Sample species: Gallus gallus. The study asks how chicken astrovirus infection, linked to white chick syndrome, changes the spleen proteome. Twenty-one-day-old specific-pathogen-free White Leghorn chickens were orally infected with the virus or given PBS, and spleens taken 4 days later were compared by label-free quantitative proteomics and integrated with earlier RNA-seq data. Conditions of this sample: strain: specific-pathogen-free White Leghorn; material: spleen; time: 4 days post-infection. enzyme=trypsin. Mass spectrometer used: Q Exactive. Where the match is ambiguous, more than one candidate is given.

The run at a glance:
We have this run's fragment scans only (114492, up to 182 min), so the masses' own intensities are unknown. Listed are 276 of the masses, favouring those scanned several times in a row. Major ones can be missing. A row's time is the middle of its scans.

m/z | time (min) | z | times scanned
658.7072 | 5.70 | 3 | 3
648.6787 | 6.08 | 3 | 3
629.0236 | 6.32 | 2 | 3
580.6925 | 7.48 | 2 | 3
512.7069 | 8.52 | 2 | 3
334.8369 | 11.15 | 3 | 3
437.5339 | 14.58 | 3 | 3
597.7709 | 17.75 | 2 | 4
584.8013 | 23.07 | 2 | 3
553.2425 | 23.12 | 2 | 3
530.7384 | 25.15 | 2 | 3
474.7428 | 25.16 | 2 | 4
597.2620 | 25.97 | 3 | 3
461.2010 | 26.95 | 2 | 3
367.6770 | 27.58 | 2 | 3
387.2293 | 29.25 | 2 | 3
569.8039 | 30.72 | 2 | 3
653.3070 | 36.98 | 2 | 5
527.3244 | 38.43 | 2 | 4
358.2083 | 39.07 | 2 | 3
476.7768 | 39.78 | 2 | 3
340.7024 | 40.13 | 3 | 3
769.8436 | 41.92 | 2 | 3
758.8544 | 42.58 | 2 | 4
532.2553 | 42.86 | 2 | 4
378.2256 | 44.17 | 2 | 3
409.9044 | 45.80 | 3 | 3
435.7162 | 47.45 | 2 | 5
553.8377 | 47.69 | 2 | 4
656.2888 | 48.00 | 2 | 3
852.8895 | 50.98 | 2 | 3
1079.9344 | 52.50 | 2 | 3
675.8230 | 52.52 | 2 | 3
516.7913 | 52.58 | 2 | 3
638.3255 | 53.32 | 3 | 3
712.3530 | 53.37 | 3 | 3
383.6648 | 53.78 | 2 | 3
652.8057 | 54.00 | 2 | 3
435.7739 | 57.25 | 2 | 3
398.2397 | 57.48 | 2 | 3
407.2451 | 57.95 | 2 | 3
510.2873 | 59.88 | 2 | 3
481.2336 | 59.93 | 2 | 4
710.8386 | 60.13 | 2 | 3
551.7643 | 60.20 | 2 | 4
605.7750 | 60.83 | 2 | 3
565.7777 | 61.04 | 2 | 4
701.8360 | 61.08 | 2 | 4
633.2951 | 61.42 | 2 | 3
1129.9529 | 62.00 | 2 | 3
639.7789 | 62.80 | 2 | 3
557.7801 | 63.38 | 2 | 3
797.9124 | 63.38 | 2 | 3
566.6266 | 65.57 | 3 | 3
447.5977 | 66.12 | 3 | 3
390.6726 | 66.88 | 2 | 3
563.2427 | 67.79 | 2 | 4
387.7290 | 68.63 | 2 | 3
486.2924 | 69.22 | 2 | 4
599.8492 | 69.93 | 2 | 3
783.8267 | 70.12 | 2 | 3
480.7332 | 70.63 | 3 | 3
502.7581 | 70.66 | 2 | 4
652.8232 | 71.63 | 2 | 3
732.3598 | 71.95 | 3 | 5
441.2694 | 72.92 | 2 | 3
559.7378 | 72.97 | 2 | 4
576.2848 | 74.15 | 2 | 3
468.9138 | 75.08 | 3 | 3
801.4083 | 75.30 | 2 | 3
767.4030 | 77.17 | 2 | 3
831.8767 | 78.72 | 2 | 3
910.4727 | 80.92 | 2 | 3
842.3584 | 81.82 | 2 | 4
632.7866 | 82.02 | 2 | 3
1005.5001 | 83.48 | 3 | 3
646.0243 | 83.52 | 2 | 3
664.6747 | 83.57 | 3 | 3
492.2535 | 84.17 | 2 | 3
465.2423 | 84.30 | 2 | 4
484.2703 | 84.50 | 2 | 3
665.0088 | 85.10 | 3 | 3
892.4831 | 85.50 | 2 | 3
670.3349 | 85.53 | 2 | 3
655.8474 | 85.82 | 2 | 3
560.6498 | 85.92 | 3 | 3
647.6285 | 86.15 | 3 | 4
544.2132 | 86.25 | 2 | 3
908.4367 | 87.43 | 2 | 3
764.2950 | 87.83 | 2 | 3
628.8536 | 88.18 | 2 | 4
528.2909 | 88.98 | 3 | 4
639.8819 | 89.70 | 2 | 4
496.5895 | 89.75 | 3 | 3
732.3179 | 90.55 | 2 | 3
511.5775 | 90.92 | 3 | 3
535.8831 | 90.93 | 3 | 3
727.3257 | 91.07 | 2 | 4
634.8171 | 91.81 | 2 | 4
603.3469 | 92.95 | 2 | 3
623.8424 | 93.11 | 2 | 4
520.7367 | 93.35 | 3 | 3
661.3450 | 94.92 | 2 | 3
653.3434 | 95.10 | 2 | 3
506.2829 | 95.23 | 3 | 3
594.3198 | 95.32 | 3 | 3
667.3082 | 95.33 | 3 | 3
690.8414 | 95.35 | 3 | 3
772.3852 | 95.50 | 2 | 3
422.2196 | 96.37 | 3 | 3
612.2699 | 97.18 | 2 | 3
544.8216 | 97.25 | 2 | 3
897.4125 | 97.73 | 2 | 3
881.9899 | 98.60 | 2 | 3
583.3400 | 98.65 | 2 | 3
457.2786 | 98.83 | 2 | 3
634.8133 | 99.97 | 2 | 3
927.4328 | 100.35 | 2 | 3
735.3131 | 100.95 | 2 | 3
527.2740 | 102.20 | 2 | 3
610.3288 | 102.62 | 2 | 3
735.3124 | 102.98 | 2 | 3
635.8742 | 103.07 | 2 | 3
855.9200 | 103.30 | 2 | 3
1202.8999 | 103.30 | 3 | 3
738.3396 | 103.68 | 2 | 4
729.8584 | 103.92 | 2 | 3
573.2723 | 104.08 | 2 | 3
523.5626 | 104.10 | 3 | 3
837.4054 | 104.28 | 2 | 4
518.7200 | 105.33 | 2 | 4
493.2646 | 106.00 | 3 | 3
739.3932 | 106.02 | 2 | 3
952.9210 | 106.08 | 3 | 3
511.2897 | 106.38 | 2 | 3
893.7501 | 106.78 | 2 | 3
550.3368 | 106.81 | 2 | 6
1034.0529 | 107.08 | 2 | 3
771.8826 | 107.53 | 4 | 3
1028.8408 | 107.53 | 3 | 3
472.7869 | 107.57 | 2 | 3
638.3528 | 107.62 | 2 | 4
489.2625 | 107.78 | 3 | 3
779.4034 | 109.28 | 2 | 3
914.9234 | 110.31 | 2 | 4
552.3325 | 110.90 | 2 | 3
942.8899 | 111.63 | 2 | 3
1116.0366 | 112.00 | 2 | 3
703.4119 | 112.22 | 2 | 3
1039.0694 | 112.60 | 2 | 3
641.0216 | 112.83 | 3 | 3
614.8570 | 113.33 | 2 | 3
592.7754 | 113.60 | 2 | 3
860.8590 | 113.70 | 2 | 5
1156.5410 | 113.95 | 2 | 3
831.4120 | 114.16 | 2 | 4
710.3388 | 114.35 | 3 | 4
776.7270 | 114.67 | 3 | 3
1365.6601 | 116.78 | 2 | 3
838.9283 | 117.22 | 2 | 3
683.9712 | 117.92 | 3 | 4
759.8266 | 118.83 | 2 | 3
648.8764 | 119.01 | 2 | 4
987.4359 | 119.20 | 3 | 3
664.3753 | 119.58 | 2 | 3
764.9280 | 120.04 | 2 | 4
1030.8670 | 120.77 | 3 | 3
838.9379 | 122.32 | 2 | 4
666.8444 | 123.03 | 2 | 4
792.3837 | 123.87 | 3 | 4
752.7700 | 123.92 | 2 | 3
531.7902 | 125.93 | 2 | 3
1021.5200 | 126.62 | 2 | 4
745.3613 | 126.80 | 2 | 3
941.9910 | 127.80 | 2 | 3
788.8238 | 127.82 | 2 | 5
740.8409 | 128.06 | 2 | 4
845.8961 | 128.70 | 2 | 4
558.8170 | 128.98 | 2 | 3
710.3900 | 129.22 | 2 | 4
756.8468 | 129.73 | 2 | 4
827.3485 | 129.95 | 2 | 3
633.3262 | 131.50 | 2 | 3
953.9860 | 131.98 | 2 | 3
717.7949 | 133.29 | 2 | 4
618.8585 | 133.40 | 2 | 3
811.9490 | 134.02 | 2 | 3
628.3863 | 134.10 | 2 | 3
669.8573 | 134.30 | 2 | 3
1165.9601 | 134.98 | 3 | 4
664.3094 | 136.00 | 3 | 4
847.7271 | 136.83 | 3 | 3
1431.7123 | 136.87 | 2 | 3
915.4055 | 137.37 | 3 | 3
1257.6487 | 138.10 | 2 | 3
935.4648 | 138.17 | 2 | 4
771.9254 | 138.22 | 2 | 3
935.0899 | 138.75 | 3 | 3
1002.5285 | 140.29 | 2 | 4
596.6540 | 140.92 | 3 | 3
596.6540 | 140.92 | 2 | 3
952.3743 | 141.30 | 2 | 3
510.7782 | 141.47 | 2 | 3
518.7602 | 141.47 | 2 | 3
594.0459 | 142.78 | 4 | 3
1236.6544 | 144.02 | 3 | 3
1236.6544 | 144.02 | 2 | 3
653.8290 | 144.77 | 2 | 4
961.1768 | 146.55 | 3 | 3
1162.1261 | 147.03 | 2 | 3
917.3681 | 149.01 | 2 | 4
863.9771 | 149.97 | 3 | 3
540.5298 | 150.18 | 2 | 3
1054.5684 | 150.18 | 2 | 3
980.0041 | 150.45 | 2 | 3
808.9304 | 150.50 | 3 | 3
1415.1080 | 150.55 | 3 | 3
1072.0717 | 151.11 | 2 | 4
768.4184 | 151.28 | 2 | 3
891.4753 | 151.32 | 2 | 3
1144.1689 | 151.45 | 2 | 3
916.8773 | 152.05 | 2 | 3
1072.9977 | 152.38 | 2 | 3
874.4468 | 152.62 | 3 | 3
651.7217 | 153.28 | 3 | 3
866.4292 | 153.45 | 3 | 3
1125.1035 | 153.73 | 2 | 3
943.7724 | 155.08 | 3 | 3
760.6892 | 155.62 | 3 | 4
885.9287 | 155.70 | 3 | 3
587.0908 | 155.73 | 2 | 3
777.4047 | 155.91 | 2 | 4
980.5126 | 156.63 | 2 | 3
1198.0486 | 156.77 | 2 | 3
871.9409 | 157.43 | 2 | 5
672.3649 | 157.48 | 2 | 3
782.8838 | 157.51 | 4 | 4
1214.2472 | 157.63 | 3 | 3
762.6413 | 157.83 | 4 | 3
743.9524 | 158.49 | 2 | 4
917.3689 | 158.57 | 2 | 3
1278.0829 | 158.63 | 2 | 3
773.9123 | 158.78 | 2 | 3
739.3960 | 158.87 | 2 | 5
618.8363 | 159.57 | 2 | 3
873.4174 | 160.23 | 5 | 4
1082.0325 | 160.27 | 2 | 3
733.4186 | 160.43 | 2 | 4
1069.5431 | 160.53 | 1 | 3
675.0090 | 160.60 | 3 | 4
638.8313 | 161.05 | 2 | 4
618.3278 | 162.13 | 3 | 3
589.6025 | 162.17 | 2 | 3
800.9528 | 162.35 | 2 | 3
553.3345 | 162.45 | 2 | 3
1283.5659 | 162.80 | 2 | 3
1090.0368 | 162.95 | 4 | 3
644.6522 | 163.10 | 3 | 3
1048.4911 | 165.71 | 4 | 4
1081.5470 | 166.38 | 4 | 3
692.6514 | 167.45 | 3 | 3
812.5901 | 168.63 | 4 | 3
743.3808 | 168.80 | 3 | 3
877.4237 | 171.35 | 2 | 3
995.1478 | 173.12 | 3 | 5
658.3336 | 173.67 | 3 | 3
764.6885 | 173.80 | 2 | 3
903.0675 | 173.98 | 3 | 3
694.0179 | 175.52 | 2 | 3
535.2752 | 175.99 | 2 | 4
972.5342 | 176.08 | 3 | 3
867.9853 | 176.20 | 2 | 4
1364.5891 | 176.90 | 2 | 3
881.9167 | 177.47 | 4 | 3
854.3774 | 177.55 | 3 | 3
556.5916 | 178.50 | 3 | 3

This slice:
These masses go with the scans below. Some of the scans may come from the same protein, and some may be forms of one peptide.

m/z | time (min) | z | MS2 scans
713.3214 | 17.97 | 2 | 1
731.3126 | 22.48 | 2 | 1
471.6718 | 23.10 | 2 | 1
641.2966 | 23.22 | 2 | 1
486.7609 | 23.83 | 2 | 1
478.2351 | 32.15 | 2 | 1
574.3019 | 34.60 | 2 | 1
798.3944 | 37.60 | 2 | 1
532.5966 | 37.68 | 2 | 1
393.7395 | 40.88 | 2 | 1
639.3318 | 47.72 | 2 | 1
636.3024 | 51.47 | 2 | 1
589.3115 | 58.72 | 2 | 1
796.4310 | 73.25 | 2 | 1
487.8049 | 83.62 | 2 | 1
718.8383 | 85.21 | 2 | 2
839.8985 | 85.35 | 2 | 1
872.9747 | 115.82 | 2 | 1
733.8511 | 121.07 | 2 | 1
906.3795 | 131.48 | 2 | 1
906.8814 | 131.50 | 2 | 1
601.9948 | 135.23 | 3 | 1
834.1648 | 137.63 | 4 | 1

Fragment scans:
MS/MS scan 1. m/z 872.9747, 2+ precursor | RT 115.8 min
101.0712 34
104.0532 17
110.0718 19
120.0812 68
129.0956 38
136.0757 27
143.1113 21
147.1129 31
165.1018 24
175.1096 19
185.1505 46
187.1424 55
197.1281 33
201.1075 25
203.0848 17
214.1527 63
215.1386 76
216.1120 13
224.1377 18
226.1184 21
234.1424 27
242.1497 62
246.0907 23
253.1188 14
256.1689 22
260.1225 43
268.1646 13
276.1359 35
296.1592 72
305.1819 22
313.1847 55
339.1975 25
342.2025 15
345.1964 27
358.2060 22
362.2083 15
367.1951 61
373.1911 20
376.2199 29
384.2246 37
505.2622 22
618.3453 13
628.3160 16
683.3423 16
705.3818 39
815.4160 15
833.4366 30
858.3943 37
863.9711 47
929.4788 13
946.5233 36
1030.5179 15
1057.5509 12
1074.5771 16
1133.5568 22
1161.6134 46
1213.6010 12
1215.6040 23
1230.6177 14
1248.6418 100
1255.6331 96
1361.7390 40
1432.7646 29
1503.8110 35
Fragment ions:
147.1129 y1 +K
234.1424 y2 +S
305.1819 y3 +A
376.2199 y4 +A
505.2622 y5 +E
618.3453 y6 +L
705.3818 y7 +S
833.4366 y8 +Q
946.5233 y9 +L
1074.5771 y10 +Q
1161.6134 y11 +S
1248.6418 y12 +S
1361.7390 y13 +L
1432.7646 y14 +A
1503.8110 y15 +A
242.1497 b2 +QL
313.1847 b3 +A
384.2246 b4 +A
358.2060 y4-H2O
1057.5509 y10-NH3
224.1377 b2-H2O
296.1592 b3-NH3
367.1951 b4-NH3
101.0712 a1
214.1527 a2
863.9711 precursor-H2O(2+)
Peptide candidates:
#1 QLAALSSQLQSLEAASK: very high, 99%
Source protein: Nuclear mitotic apparatus protein (NUMA, D8MIU8)

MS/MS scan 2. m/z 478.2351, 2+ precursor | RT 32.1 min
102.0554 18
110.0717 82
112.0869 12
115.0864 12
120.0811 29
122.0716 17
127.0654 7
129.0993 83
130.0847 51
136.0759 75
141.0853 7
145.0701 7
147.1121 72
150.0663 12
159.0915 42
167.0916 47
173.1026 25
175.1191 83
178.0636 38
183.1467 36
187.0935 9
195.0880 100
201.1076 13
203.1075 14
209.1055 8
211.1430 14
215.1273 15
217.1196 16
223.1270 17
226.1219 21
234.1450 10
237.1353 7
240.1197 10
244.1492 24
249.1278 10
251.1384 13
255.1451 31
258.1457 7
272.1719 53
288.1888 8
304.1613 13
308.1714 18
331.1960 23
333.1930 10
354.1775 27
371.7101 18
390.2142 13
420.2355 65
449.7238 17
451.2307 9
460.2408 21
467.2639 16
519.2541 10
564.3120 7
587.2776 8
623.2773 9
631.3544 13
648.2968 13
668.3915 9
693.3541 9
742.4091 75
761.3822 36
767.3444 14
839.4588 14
Fragment ions:
147.1121 y1 +K
333.1930 y2 +W
390.2142 y3 +G
519.2541 y4 +E
648.2968 y5 +E
761.3822 y6 +L
449.7238 y7(2+) +H
195.0880 b2 +GH
308.1714 b3 +L
623.2773 b6 +EEG
130.0847 y1-NH3
167.0916 a2
102.0554 immonium E
110.0717 immonium H
159.0915 immonium W
Peptide candidates:
#1 GHLEEGWK: very high, 99%
Source protein: Nuclear mitotic apparatus protein (NUMA, D8MIU8)

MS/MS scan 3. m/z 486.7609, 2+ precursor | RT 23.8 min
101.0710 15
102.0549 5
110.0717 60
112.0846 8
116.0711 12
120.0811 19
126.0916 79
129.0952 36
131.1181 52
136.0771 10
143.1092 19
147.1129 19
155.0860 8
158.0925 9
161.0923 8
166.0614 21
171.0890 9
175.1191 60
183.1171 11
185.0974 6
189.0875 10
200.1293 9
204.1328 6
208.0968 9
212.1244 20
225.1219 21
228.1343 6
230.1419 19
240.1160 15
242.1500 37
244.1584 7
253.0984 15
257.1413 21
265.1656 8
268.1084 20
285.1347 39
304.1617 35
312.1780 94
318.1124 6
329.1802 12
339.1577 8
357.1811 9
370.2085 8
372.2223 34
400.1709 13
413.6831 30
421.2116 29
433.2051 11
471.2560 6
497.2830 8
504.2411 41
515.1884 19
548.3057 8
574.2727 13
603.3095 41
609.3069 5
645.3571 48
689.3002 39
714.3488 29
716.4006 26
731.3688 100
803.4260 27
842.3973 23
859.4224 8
Fragment ions:
175.1191 y1 +R
304.1617 y2 +E
433.2051 y3 +E
504.2411 y4 +A
603.3095 y5 +V
731.3688 y6 +Q
859.4224 y7 +Q
242.1500 b2 +LQ
370.2085 b3 +Q
158.0925 y1-NH3
714.3488 y6-NH3
357.1811 y6-H2O(2+)
842.3973 y7-NH3
421.2116 y7-H2O(2+)
225.1219 b2-NH3
101.0710 immonium Q
102.0549 immonium E
Peptide candidates:
#1 LQQVAEER: very high, 99%
Source protein: Nuclear mitotic apparatus protein (NUMA, D8MIU8)

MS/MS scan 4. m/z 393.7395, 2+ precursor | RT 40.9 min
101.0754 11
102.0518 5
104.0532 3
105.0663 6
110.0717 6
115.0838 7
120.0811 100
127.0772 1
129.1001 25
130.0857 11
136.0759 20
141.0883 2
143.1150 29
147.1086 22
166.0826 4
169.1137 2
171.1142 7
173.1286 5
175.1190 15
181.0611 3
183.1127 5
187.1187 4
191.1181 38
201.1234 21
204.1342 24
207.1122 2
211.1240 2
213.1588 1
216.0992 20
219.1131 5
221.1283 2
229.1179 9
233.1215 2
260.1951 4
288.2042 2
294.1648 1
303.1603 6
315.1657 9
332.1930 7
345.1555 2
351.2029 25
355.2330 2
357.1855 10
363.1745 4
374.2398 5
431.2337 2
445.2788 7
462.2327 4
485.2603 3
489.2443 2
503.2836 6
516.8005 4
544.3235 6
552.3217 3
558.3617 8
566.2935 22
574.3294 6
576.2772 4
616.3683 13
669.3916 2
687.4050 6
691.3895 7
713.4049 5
Fragment ions:
204.1342 y2 +GK
332.1930 y3 +Q
445.2788 y4 +L
558.3617 y5 +I
687.4050 y6 +E
229.1179 b2 +VE
130.0857 y1-NH3
315.1657 y3-NH3
669.3916 y6-H2O
201.1234 a2
Peptide candidates:
#1 VEILQGK: very high, 99%
Source protein: Nuclear mitotic apparatus protein (NUMA, D8MIU8)

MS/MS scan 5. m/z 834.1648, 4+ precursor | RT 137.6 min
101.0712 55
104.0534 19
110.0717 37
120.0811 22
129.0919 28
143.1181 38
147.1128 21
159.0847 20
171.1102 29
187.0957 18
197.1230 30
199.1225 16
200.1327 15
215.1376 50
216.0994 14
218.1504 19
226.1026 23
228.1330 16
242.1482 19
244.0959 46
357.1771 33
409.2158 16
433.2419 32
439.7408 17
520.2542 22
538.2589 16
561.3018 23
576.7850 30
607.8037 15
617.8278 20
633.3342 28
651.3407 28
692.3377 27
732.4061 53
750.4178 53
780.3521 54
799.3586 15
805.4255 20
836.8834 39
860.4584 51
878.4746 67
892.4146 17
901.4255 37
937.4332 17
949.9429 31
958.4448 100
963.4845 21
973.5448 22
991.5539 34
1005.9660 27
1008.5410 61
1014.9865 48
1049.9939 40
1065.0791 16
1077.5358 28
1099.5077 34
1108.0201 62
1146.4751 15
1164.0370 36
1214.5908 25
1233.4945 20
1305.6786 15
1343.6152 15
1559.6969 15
Fragment ions:
147.1128 y1 +K
218.1504 y2 +A
433.2419 y4 +SQ
561.3018 y5 +Q
692.3377 y6 +M
805.4255 y7 +L
963.4845 y9 +SA
1077.5358 y10 +N
1214.5908 y11 +H
607.8037 y11(2+)
1343.6152 y12 +E
1559.6969 y14 +SE
780.3521 y14(2+)
901.4255 y16(2+) +EL
958.4448 y17(2+) +N
1014.9865 y18(2+) +L
1108.0201 y20(2+) +DA
538.2589 b5
651.3407 b6 +L
750.4178 b7 +V
878.4746 b8 +Q
439.7408 b8(2+)
991.5539 b9 +L
617.8278 b11(2+) +QD
1305.6786 b12 +A
892.4146 y16-H2O(2+)
949.9429 y17-NH3(2+)
1005.9660 y18-H2O(2+)
1099.5077 y20-NH3(2+)
520.2542 b5-H2O
633.3342 b6-H2O
732.4061 b7-H2O
860.4584 b8-H2O
973.5448 b9-H2O
215.1376 a2
216.0994 internal QS
228.1330 internal VQ
242.1482 internal QL
357.1771 internal LQD
101.0712 immonium Q
104.0534 immonium M
110.0717 immonium H
Peptide candidates:
#1 EIASHLVQLQDALNELSEEHNSALMQSQAK: very high, 99%
Source protein: Nuclear mitotic apparatus protein (NUMA, D8MIU8)

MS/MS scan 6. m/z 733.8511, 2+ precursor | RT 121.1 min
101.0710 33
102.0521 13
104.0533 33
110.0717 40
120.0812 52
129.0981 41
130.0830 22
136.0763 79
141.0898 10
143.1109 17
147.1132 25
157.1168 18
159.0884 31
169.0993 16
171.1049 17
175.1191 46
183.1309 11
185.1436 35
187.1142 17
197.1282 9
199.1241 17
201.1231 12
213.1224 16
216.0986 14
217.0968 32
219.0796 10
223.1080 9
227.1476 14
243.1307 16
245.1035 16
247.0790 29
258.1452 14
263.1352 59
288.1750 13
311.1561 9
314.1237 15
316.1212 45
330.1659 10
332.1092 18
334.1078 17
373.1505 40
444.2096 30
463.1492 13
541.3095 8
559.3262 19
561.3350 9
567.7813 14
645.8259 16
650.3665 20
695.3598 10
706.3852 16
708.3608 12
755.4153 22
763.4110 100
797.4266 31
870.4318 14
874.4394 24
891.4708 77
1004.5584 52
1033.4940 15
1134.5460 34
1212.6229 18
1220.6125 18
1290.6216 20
Fragment ions:
175.1191 y1 +R
559.3262 y5
706.3852 y6 +F
763.4110 y7 +G
891.4708 y8 +Q
1004.5584 y9 +L
1220.6125 y11 +SE
247.0790 b2 +MD
334.1078 b3 +S
463.1492 b4 +E
541.3095 y5-H2O
874.4394 y8-NH3
219.0796 a2
330.1659 internal SEL
332.1092 internal DSE
101.0710 immonium Q
104.0533 immonium M
120.0812 immonium F
Peptide candidates:
#1 MDSELQGFLEAAR: very high, 99%
Source protein: Nuclear mitotic apparatus protein (NUMA, D8MIU8)

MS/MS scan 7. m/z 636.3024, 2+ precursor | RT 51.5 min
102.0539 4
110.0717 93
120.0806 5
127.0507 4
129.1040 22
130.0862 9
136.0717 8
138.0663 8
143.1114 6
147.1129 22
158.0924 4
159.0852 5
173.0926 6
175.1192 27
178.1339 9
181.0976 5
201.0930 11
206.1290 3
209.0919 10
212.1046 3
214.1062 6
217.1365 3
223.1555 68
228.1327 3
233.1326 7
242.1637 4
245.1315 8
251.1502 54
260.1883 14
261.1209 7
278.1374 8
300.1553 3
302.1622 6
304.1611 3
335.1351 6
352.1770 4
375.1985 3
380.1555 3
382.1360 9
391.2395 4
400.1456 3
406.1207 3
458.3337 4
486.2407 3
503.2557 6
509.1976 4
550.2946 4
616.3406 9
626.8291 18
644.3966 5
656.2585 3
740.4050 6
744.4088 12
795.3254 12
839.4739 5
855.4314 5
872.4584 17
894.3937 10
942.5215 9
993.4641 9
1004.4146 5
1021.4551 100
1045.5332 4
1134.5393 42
Fragment ions:
175.1192 y1 +R
304.1611 y2 +E
375.1985 y3 +A
503.2557 y4 +Q
616.3406 y5 +L
872.4584 y7 +QQ
1021.4551 y8 +C(+45.99)
1134.5393 y9 +L
251.1502 b2 +HL
400.1456 b3 +C(+45.99)
656.2585 b5 +QQ
158.0924 y1-NH3
855.4314 y7-NH3
382.1360 b3-H2O
223.1555 a2
406.1207 internal C(+45.99)QQ
102.0539 immonium E
110.0717 immonium H
Peptide candidates:
#1 HLC(+45.99)QQLQAER: very high, 99%
Source protein: Nuclear mitotic apparatus protein (NUMA, D8MIU8)

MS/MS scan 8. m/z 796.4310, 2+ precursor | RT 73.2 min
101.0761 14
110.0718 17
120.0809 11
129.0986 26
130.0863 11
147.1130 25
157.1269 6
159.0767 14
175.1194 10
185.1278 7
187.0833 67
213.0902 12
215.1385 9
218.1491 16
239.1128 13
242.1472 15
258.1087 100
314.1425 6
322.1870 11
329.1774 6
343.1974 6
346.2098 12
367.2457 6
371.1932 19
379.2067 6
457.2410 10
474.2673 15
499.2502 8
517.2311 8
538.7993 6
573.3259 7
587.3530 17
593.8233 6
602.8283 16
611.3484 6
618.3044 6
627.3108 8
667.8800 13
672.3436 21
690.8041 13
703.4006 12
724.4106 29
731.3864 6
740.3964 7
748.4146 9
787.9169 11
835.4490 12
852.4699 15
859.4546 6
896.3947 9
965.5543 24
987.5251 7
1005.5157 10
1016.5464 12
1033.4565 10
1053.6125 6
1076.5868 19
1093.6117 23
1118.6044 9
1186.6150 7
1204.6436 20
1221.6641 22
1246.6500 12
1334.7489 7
Fragment ions:
147.1130 y1 +K
218.1491 y2 +A
346.2098 y3 +Q
474.2673 y4 +Q
587.3530 y5 +L
724.4106 y6 +H
852.4699 y7 +Q
965.5543 y8 +L
1093.6117 y9 +Q
1221.6641 y10 +Q
1334.7489 y11 +L
667.8800 y11(2+)
703.4006 y12(2+) +A
258.1087 b3 +DAA
371.1932 b4 +L
499.2502 b5 +Q
627.3108 b6 +Q
740.3964 b7 +L
1005.5157 b9 +QH
1118.6044 b10 +L
1246.6500 b11 +Q
130.0863 y1-NH3
329.1774 y3-NH3
457.2410 y4-NH3
835.4490 y7-NH3
1076.5868 y9-NH3
538.7993 y9-NH3(2+)
1204.6436 y10-NH3
602.8283 y10-NH3(2+)
159.0767 a2
343.1974 a4
787.9169 precursor-NH3(2+)
185.1278 internal AL
379.2067 internal LQH
110.0718 immonium H
Peptide candidates:
#1 DAALQQLQHLQQAK: very high, 99%
Source protein: Nuclear mitotic apparatus protein (NUMA, D8MIU8)

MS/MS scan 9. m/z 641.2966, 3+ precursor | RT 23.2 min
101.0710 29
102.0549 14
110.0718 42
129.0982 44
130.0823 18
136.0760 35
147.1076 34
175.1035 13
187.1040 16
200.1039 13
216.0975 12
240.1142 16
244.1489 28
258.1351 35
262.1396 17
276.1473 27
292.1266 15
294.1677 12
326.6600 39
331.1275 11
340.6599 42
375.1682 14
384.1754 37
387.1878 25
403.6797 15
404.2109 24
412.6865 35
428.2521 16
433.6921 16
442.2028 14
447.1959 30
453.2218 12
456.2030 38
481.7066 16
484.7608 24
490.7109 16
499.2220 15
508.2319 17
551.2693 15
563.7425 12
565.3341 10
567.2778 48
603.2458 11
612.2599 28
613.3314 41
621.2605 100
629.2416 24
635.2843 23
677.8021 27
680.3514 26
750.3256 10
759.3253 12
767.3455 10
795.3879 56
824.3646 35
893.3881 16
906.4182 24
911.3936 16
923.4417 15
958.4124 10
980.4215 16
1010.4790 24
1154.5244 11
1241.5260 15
Fragment ions:
404.2109 y3 +QEK
567.2778 y4 +Y
795.3879 y6 +DL
923.4417 y7 +Q
1010.4790 y8 +S
1154.5244 y10 +GS
294.1677 b2 +HR
551.2693 b4 +EQ
340.6599 b5(2+) +E
767.3455 b6 +S
384.1754 b6(2+)
824.3646 b7 +G
412.6865 b7(2+)
911.3936 b8 +S
456.2030 b8(2+)
563.7425 b10(2+) +SQ
1241.5260 b11 +D
621.2605 b11(2+)
677.8021 b12(2+) +L
759.3253 b13(2+) +Y
387.1878 y3-NH3
906.4182 y7-NH3
453.2218 y7-H2O(2+)
750.3256 b6-NH3
375.1682 b6-H2O(2+)
403.6797 b7-H2O(2+)
893.3881 b8-H2O
447.1959 b8-H2O(2+)
980.4215 b9-H2O
490.7109 b9-H2O(2+)
612.2599 b11-H2O(2+)
635.2843 precursor-NH3(3+)
216.0975 internal SQ
292.1266 internal YQ
331.1275 internal SQD
101.0710 immonium Q
102.0549 immonium E
110.0718 immonium H
136.0760 immonium Y
Peptide candidates:
#1 HREQESGSSQDLYQEK at M+1: very high, 99%
Source protein: Nuclear mitotic apparatus protein (NUMA, D8MIU8)

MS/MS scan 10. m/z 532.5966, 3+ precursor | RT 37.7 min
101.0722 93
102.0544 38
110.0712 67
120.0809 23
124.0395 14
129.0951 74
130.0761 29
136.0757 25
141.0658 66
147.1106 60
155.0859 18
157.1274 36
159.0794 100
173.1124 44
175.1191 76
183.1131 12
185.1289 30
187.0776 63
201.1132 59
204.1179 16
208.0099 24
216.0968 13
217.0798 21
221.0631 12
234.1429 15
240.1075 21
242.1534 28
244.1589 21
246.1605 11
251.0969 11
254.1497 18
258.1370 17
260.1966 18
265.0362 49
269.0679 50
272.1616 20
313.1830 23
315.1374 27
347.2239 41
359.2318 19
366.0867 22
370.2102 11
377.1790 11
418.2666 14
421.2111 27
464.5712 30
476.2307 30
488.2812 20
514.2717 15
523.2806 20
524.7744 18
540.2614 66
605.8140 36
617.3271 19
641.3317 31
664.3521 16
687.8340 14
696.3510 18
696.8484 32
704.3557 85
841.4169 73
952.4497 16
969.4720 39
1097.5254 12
Fragment ions:
175.1191 y1 +R
246.1605 y2 +A
488.2812 y4 +EL
617.3271 y5 +E
704.3557 y6 +S
841.4169 y7 +H
421.2111 y7(2+)
969.4720 y8 +Q
1097.5254 y9 +Q
605.8140 y10(2+) +L
641.3317 y11(2+) +A
952.4497 y8-NH3
476.2307 y8-H2O(2+)
540.2614 y9-H2O(2+)
696.3510 y12-H2O(2+)
696.8484 y12-NH3(2+)
159.0794 a2
370.2102 internal LQQ
101.0722 immonium Q
102.0544 immonium E
110.0712 immonium H
Peptide candidates:
#1 GEQALQQHSEELAR: very high, 99%
Source protein: Nuclear mitotic apparatus protein (NUMA, D8MIU8)

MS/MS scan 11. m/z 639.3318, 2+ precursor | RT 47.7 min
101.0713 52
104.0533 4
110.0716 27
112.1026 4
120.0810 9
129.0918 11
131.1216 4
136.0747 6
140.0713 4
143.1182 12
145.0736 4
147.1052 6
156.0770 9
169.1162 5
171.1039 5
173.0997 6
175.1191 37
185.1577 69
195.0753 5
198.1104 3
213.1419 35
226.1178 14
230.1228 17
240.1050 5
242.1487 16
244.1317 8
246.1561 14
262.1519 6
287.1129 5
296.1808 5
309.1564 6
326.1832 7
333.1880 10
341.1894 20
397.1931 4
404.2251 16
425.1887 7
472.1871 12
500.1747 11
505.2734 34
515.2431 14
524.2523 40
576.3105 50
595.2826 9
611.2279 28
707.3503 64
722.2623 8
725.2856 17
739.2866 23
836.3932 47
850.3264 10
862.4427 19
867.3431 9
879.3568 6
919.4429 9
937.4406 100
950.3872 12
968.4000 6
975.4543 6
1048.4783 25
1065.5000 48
Fragment ions:
175.1191 y1 +R
262.1519 y2 +S
333.1880 y3 +A
404.2251 y4 +A
505.2734 y5 +T
576.3105 y6 +A
707.3503 y7 +M
836.3932 y8 +E
937.4406 y9 +T
1065.5000 y10 +Q
1048.4783 y10-NH3
524.2523 y10-H2O(2+)
226.1178 internal ATA-H2O
242.1487 internal LQ
244.1317 internal ATA
101.0713 immonium Q
104.0533 immonium M
Peptide candidates:
#1 VLQTEMATAASR: very high, 99%
Source protein: Nuclear mitotic apparatus protein (NUMA, D8MIU8)
Further peaks fit a co-eluting peptide: VNC(+45.99)HPQPGATQQSC(+45.99)EAR (3+), giving y2 246.1561, b4 500.1747, y5 611.2279, b6 725.2856, y6 739.2866, y7 867.3431, b8 879.3568

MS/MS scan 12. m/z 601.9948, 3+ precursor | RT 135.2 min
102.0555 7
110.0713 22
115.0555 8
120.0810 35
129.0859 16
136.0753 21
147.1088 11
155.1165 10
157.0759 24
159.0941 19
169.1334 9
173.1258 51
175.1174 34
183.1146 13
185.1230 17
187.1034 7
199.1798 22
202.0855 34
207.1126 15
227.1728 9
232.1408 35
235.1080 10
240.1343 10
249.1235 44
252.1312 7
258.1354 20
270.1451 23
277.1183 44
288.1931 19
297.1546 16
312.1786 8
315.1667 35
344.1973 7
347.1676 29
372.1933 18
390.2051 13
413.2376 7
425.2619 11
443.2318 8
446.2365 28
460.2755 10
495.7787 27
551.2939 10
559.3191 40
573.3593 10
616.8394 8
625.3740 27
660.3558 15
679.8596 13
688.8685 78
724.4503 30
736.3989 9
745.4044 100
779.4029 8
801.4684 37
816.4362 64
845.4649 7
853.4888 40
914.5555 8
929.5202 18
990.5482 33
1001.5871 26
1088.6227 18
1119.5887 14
Fragment ions:
175.1174 y1 +R
312.1786 y2 +H
425.2619 y3 +L
625.3740 y5 +SI
724.4503 y6 +V
853.4888 y7 +E
990.5482 y8 +H
495.7787 y8(2+)
1119.5887 y9 +E
616.8394 y10(2+) +L
660.3558 y11(2+) +S
688.8685 y12(2+) +G
745.4044 y13(2+) +L
845.4649 y15(2+) +SL
202.0855 b2 +NS
315.1667 b3 +L
551.2939 y9-H2O(2+)
679.8596 y12-H2O(2+)
736.3989 y13-H2O(2+)
297.1546 b3-H2O
102.0555 immonium E
110.0713 immonium H
Peptide candidates:
#1 NSLLGSLEHEVSILHR: very high, 99%
Source protein: Nuclear mitotic apparatus protein (NUMA, D8MIU8)
Further peaks fit a co-eluting peptide: LSSLLDLALEK (2+), giving y4 460.2755, y5 573.3593, y7 801.4684, y8 914.5555, y9 1001.5871, y10 1088.6227

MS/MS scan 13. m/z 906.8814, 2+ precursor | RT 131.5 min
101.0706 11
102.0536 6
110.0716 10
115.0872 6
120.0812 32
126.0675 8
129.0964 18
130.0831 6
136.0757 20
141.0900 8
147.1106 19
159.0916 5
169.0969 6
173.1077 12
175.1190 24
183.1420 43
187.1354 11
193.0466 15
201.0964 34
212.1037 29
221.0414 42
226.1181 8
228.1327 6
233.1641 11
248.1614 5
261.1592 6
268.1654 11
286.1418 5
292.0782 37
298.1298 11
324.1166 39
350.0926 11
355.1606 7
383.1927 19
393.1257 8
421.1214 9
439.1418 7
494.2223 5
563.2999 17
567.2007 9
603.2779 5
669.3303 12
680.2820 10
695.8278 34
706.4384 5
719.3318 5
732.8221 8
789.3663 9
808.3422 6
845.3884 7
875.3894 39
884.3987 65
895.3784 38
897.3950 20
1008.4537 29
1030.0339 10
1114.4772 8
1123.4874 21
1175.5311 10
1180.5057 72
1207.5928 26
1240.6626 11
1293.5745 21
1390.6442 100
Fragment ions:
175.1190 y1 +R
324.1166 y2 +C(+45.99)
439.1418 y3 +D
567.2007 y4 +Q
680.2820 y5 +L
808.3422 y6 +Q
895.3784 y7 +S
1008.4537 y8 +L
1123.4874 y9 +D
1180.5057 y10 +G
1390.6442 y12 +PL
695.8278 y12(2+)
221.0414 b2 +AC(+45.99)
292.0782 b3 +A
421.1214 b4 +E
193.0466 a2
393.1257 a4
268.1654 internal PLG
286.1418 internal LGD
383.1927 internal PLGD
101.0706 immonium Q
102.0536 immonium E
Peptide candidates:
#1 AC(+45.99)AEPLGDLSQLQDC(+45.99)R at M+2: very high, 99%
Source protein: Nuclear mitotic apparatus protein (NUMA, D8MIU8)

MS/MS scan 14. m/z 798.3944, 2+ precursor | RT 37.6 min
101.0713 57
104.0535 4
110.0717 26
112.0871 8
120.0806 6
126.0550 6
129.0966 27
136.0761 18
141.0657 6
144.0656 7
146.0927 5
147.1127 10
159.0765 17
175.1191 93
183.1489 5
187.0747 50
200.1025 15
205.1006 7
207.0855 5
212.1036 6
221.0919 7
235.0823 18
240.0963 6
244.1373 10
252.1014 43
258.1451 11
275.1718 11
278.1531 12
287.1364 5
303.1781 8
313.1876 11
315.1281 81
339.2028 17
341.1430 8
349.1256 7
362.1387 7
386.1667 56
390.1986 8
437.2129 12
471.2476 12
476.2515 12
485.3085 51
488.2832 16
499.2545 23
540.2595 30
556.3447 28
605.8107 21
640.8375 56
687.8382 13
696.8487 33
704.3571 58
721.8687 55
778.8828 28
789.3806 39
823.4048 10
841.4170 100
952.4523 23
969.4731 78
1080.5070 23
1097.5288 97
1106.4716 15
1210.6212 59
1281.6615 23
Same neutral mass as scan 10, in a different charge state and at about the same time. Recurring here: scan 10's y1, y4, y6, y7, y8, y9 and y10(2+).
Fragment ions:
175.1191 y1 +R
488.2832 y4 +ELA
704.3571 y6 +SE
841.4170 y7 +H
969.4731 y8 +Q
1097.5288 y9 +Q
1210.6212 y10 +L
605.8107 y10(2+)
1281.6615 y11 +A
187.0747 b2 +GE
315.1281 b3 +Q
386.1667 b4 +A
499.2545 b5 +L
823.4048 y7-H2O
952.4523 y8-NH3
1080.5070 y9-NH3
540.2595 y9-H2O(2+)
696.8487 y12-NH3(2+)
159.0765 a2
287.1364 a3
789.3806 precursor-H2O(2+)
200.1025 internal QA
313.1876 internal QAL
101.0713 immonium Q
110.0717 immonium H
112.0871 immonium R-NH3
Peptide candidates:
#1 GEQALQQHSEELAR: very high, 99%
Source protein: Nuclear mitotic apparatus protein (NUMA, D8MIU8)

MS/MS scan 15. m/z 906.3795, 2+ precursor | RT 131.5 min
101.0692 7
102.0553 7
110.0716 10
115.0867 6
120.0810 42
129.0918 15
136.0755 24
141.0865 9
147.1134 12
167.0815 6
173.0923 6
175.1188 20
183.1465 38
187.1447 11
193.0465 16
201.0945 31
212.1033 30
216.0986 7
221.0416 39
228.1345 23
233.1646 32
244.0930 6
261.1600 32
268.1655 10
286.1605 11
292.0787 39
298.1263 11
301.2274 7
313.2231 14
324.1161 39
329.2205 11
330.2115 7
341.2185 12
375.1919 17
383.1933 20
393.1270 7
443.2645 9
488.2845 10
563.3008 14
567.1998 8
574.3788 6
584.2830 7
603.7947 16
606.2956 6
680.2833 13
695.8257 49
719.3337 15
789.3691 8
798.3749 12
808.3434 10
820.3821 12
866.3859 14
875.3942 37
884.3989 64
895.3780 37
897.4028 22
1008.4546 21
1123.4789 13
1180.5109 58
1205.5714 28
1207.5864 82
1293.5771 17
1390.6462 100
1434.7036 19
Fragment ions:
175.1188 y1 +R
324.1161 y2 +C(+45.99)
567.1998 y4 +QD
680.2833 y5 +L
808.3434 y6 +Q
895.3780 y7 +S
1008.4546 y8 +L
1123.4789 y9 +D
1180.5109 y10 +G
1293.5771 y11 +L
1390.6462 y12 +P
695.8257 y12(2+)
221.0416 b2 +AC(+45.99)
292.0787 b3 +A
193.0465 a2
268.1655 internal PLG
383.1933 internal PLGD
102.0553 immonium E
Peptide candidates:
#1 AC(+45.99)AEPLGDLSQLQDC(+45.99)R at M+1: high, 90%
Source protein: Nuclear mitotic apparatus protein (NUMA, D8MIU8)

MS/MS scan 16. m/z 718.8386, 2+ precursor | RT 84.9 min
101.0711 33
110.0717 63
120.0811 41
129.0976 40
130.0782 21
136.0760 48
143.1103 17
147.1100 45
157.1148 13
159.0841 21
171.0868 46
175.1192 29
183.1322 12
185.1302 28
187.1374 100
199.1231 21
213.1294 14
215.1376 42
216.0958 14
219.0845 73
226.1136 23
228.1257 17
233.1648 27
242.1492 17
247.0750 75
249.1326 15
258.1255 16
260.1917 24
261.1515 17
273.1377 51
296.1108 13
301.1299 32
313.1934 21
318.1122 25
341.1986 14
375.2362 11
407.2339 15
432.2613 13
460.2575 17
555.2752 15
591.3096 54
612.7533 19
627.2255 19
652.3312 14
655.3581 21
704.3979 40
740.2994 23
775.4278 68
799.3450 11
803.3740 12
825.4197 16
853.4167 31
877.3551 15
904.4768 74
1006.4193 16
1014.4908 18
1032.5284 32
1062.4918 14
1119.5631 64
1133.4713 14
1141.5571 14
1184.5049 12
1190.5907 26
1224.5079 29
Fragment ions:
175.1192 y1 +R
375.2362 y3 +LS
591.3096 y5 +SE
704.3979 y6 +L
775.4278 y7 +A
904.4768 y8 +E
1032.5284 y9 +Q
1119.5631 y10 +S
1190.5907 y11 +A
247.0750 b2 +DM
318.1122 b3 +A
101.0711 immonium Q
Peptide candidates:
#1 DMASQEALSELSR: very high, 99%
Source protein: Nuclear mitotic apparatus protein (NUMA, D8MIU8)

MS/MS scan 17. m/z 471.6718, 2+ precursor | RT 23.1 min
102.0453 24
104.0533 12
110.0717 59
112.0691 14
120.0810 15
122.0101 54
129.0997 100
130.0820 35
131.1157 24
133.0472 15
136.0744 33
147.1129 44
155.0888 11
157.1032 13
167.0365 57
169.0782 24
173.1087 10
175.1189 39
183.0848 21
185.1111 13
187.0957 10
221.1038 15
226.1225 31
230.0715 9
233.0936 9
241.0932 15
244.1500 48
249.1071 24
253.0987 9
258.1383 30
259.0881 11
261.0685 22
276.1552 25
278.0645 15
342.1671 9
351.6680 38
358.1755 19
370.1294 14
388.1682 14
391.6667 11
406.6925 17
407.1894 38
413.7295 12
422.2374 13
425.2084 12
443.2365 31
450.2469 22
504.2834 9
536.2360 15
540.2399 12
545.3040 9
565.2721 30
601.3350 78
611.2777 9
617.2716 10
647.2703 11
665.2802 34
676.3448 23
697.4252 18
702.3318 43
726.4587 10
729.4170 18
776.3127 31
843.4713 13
Fragment ions:
147.1129 y1 +K
276.1552 y2 +E
407.1894 y3 +M
536.2360 y4 +E
665.2802 y5 +E
278.0645 b2 +C(+45.99)Q
647.2703 y5-H2O
776.3127 y6-NH3
388.1682 y6-H2O(2+)
122.0101 a1
104.0533 immonium M
Peptide candidates:
#1 C(+45.99)QEEMEK: very high, 99%
Source protein: Nuclear mitotic apparatus protein (NUMA, D8MIU8)

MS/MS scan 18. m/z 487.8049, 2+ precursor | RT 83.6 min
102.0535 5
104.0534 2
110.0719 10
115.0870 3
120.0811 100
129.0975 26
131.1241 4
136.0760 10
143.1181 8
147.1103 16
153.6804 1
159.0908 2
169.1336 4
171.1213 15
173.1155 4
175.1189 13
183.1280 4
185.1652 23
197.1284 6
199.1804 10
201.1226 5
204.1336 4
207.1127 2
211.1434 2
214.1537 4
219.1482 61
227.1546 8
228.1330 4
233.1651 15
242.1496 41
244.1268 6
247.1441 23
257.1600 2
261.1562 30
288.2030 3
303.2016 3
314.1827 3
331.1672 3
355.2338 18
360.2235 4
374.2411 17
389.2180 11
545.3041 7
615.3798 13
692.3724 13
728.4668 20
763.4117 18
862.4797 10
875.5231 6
Fragment ions:
147.1103 y1 +K
261.1562 y2 +N
374.2411 y3 +I
615.3798 y5 +QI
728.4668 y6 +I
875.5231 y7 +F
247.1441 b2 +VF
360.2235 b3 +I
244.1268 y2-NH3
219.1482 a2
214.1537 internal IQ-CO
228.1330 internal IN
242.1496 internal IQ
355.2338 internal IQI
389.2180 internal FIQ
120.0811 immonium F
Peptide candidates:
#1 VFIQIINK: very high, 99%
Source protein: Nuclear mitotic apparatus protein (NUMA, D8MIU8)

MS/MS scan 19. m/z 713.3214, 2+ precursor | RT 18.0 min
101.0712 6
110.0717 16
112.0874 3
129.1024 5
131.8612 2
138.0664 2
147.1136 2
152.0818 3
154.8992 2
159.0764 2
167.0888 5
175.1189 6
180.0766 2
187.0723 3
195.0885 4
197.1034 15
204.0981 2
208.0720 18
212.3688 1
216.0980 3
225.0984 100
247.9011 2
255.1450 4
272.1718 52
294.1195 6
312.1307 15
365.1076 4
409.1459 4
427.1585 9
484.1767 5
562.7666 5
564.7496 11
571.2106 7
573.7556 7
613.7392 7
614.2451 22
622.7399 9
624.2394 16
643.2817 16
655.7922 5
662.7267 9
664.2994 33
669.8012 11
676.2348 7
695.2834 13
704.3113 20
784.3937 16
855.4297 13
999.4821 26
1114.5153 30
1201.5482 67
Fragment ions:
175.1189 y1 +R
272.1718 y2 +P
784.3937 y8
855.4297 y9 +A
999.4821 y11 +GS
1114.5153 y12 +D
1201.5482 y13 +S
669.8012 y14(2+) +H
225.0984 b2 +SH
312.1307 b3 +S
427.1585 b4 +D
484.1767 b5 +G
571.2106 b6 +S
255.1450 y2-NH3
294.1195 b3-H2O
409.1459 b4-H2O
624.2394 b7-H2O
695.2834 b8-H2O
197.1034 a2
704.3113 precursor-H2O(2+)
159.0764 internal SA
216.0980 internal GSA
110.0717 immonium H
112.0874 immonium R-NH3
Peptide candidates:
#1 SHSDGSAAPGGTEPR: very high, 99%
Source protein: Nuclear mitotic apparatus protein (NUMA, D8MIU8)

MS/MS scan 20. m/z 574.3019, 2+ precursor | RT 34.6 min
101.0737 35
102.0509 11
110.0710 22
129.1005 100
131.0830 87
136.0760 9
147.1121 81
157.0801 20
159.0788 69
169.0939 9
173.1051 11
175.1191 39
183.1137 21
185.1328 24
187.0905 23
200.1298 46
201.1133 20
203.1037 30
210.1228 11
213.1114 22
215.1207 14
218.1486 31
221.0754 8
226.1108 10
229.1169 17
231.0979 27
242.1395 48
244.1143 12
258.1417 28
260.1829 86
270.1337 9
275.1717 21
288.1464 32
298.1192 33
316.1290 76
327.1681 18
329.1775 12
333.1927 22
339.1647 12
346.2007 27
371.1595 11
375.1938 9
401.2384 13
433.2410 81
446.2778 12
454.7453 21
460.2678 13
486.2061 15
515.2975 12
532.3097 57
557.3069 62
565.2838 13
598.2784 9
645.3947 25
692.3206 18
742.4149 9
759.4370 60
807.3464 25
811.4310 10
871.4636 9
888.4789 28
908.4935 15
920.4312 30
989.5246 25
Fragment ions:
147.1121 y1 +K
275.1717 y2 +Q
433.2410 y4 +SA
532.3097 y5 +V
645.3947 y6 +L
759.4370 y7 +N
888.4789 y8 +E
989.5246 y9 +T
159.0788 b2 +SA
258.1417 y2-NH3
742.4149 y7-NH3
371.1595 b4-H2O
598.2784 b6-H2O
131.0830 a2
Peptide candidates:
#1 SATENLVSAQK: very high, 99%
Source protein: Nuclear mitotic apparatus protein (NUMA, D8MIU8)

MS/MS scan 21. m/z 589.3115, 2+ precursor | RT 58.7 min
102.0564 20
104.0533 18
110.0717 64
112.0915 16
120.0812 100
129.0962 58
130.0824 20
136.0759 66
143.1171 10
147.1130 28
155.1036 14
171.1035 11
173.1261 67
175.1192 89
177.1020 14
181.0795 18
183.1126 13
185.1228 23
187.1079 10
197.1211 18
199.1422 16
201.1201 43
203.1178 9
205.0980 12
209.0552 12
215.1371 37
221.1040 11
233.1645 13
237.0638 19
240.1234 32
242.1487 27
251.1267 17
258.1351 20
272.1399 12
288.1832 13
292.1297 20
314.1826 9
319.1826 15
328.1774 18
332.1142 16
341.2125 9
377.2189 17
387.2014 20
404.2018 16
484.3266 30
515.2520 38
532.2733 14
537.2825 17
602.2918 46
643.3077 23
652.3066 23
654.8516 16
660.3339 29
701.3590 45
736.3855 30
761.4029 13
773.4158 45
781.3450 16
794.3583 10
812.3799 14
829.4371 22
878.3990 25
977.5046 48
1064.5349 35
Fragment ions:
147.1130 y1 +K
532.2733 y4 +QQE
660.3339 y5 +Q
773.4158 y6 +L
977.5046 y8 +GF
1064.5349 y9 +S
515.2520 y4-NH3
643.3077 y5-NH3
183.1126 b2-H2O
387.2014 b4-H2O
173.1261 a2
292.1297 internal SGF
102.0564 immonium E
120.0812 immonium F
Peptide candidates:
#1 LSGFLQQQEK: very high, 99%
Source protein: Nuclear mitotic apparatus protein (NUMA, D8MIU8)

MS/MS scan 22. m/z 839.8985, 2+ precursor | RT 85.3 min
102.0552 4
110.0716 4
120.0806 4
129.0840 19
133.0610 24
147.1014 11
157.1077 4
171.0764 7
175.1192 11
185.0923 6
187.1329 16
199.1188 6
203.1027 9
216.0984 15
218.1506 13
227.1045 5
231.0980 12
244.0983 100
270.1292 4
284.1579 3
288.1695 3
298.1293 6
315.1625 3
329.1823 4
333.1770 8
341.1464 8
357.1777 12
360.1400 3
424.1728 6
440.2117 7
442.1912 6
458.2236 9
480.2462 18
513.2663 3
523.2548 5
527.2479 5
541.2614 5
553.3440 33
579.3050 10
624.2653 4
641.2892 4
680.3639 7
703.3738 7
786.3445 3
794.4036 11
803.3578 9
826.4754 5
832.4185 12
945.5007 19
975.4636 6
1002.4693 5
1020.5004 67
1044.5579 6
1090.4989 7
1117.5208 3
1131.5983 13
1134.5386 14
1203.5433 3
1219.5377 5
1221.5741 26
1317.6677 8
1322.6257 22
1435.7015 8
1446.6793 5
Fragment ions:
175.1192 y1 +R
703.3738 y6
832.4185 y7 +E
945.5007 y8 +L
1131.5983 y10 +SV
1317.6677 y12 +GE
231.0980 b2 +TE
360.1400 b3 +E
157.1077 y1-H2O
203.1027 a2
102.0552 immonium E
Peptide candidates:
#1 TEEGESVLEQSLAER at M+2: high, 90%
Source protein: Nuclear mitotic apparatus protein (NUMA, D8MIU8)

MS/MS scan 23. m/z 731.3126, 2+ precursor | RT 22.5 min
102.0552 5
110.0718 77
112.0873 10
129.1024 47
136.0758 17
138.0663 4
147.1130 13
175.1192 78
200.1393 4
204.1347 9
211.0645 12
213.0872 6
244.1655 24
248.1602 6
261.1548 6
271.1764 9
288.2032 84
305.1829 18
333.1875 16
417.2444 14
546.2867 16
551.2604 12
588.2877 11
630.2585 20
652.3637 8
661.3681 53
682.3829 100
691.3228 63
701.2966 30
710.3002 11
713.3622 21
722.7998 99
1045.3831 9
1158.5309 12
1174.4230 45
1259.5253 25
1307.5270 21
Fragment ions:
175.1192 y1 +R
288.2032 y2 +L
417.2444 y3 +E
546.2867 y4 +E
588.2877 y9(2+)
1045.3831 b8
1174.4230 b9 +E
271.1764 y2-NH3
1158.5309 y9-NH3
1307.5270 y10-NH3
722.7998 precursor-NH3(2+)
102.0552 immonium E
110.0718 immonium H
112.0873 immonium R-NH3
Peptide candidates:
#1 HC(+45.99)QSEREEELR: very high, 99%
Source protein: Nuclear mitotic apparatus protein (NUMA, D8MIU8)

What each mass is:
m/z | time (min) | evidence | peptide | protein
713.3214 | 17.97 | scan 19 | SHSDGSAAPGGTEPR | NUMA
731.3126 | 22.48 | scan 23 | HC(+45.99)QSEREEELR | NUMA
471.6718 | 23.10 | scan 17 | C(+45.99)QEEMEK | NUMA
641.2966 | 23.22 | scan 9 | HREQESGSSQDLYQEK at M+1 | NUMA
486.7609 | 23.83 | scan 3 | LQQVAEER | NUMA
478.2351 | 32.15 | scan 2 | GHLEEGWK | NUMA
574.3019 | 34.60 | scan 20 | SATENLVSAQK | NUMA
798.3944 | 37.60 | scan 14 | GEQALQQHSEELAR | NUMA
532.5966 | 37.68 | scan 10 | GEQALQQHSEELAR | NUMA
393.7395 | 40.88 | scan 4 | VEILQGK | NUMA
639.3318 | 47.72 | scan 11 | VLQTEMATAASR | NUMA
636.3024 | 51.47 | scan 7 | HLC(+45.99)QQLQAER | NUMA
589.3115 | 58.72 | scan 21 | LSGFLQQQEK | NUMA
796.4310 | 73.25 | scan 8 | DAALQQLQHLQQAK | NUMA
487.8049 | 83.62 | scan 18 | VFIQIINK | NUMA
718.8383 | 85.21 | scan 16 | DMASQEALSELSR | NUMA
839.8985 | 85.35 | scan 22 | TEEGESVLEQSLAER at M+2 | NUMA
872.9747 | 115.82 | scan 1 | QLAALSSQLQSLEAASK | NUMA
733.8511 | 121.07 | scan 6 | MDSELQGFLEAAR | NUMA
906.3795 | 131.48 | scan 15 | AC(+45.99)AEPLGDLSQLQDC(+45.99)R at M+1 | NUMA
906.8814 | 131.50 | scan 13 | AC(+45.99)AEPLGDLSQLQDC(+45.99)R at M+2 | NUMA
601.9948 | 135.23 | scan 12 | NSLLGSLEHEVSILHR | NUMA
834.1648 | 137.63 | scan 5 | EIASHLVQLQDALNELSEEHNSALMQSQAK | NUMA

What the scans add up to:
- Scans 1, 2, 3, 4, 5, 6, 7, 8, 9, 10, 11, 12, 13, 14, 15, 16, 17, 18, 19, 20, 21, 22 and 23: 21 peptides of Nuclear mitotic apparatus protein (NUMA, D8MIU8). These scans cover residues 20-43, 47-61, 77-87, 329-358, 380-386, 510-519, 542-554, 596-609, 612-628, 753-766, 774-781, 1044-1056, 1084-1099, 1216-1223, 1237-1252, 1284-1295, 1310-1316, 1329-1339, 1378-1387 and 1754-1768 of its 2141 residues.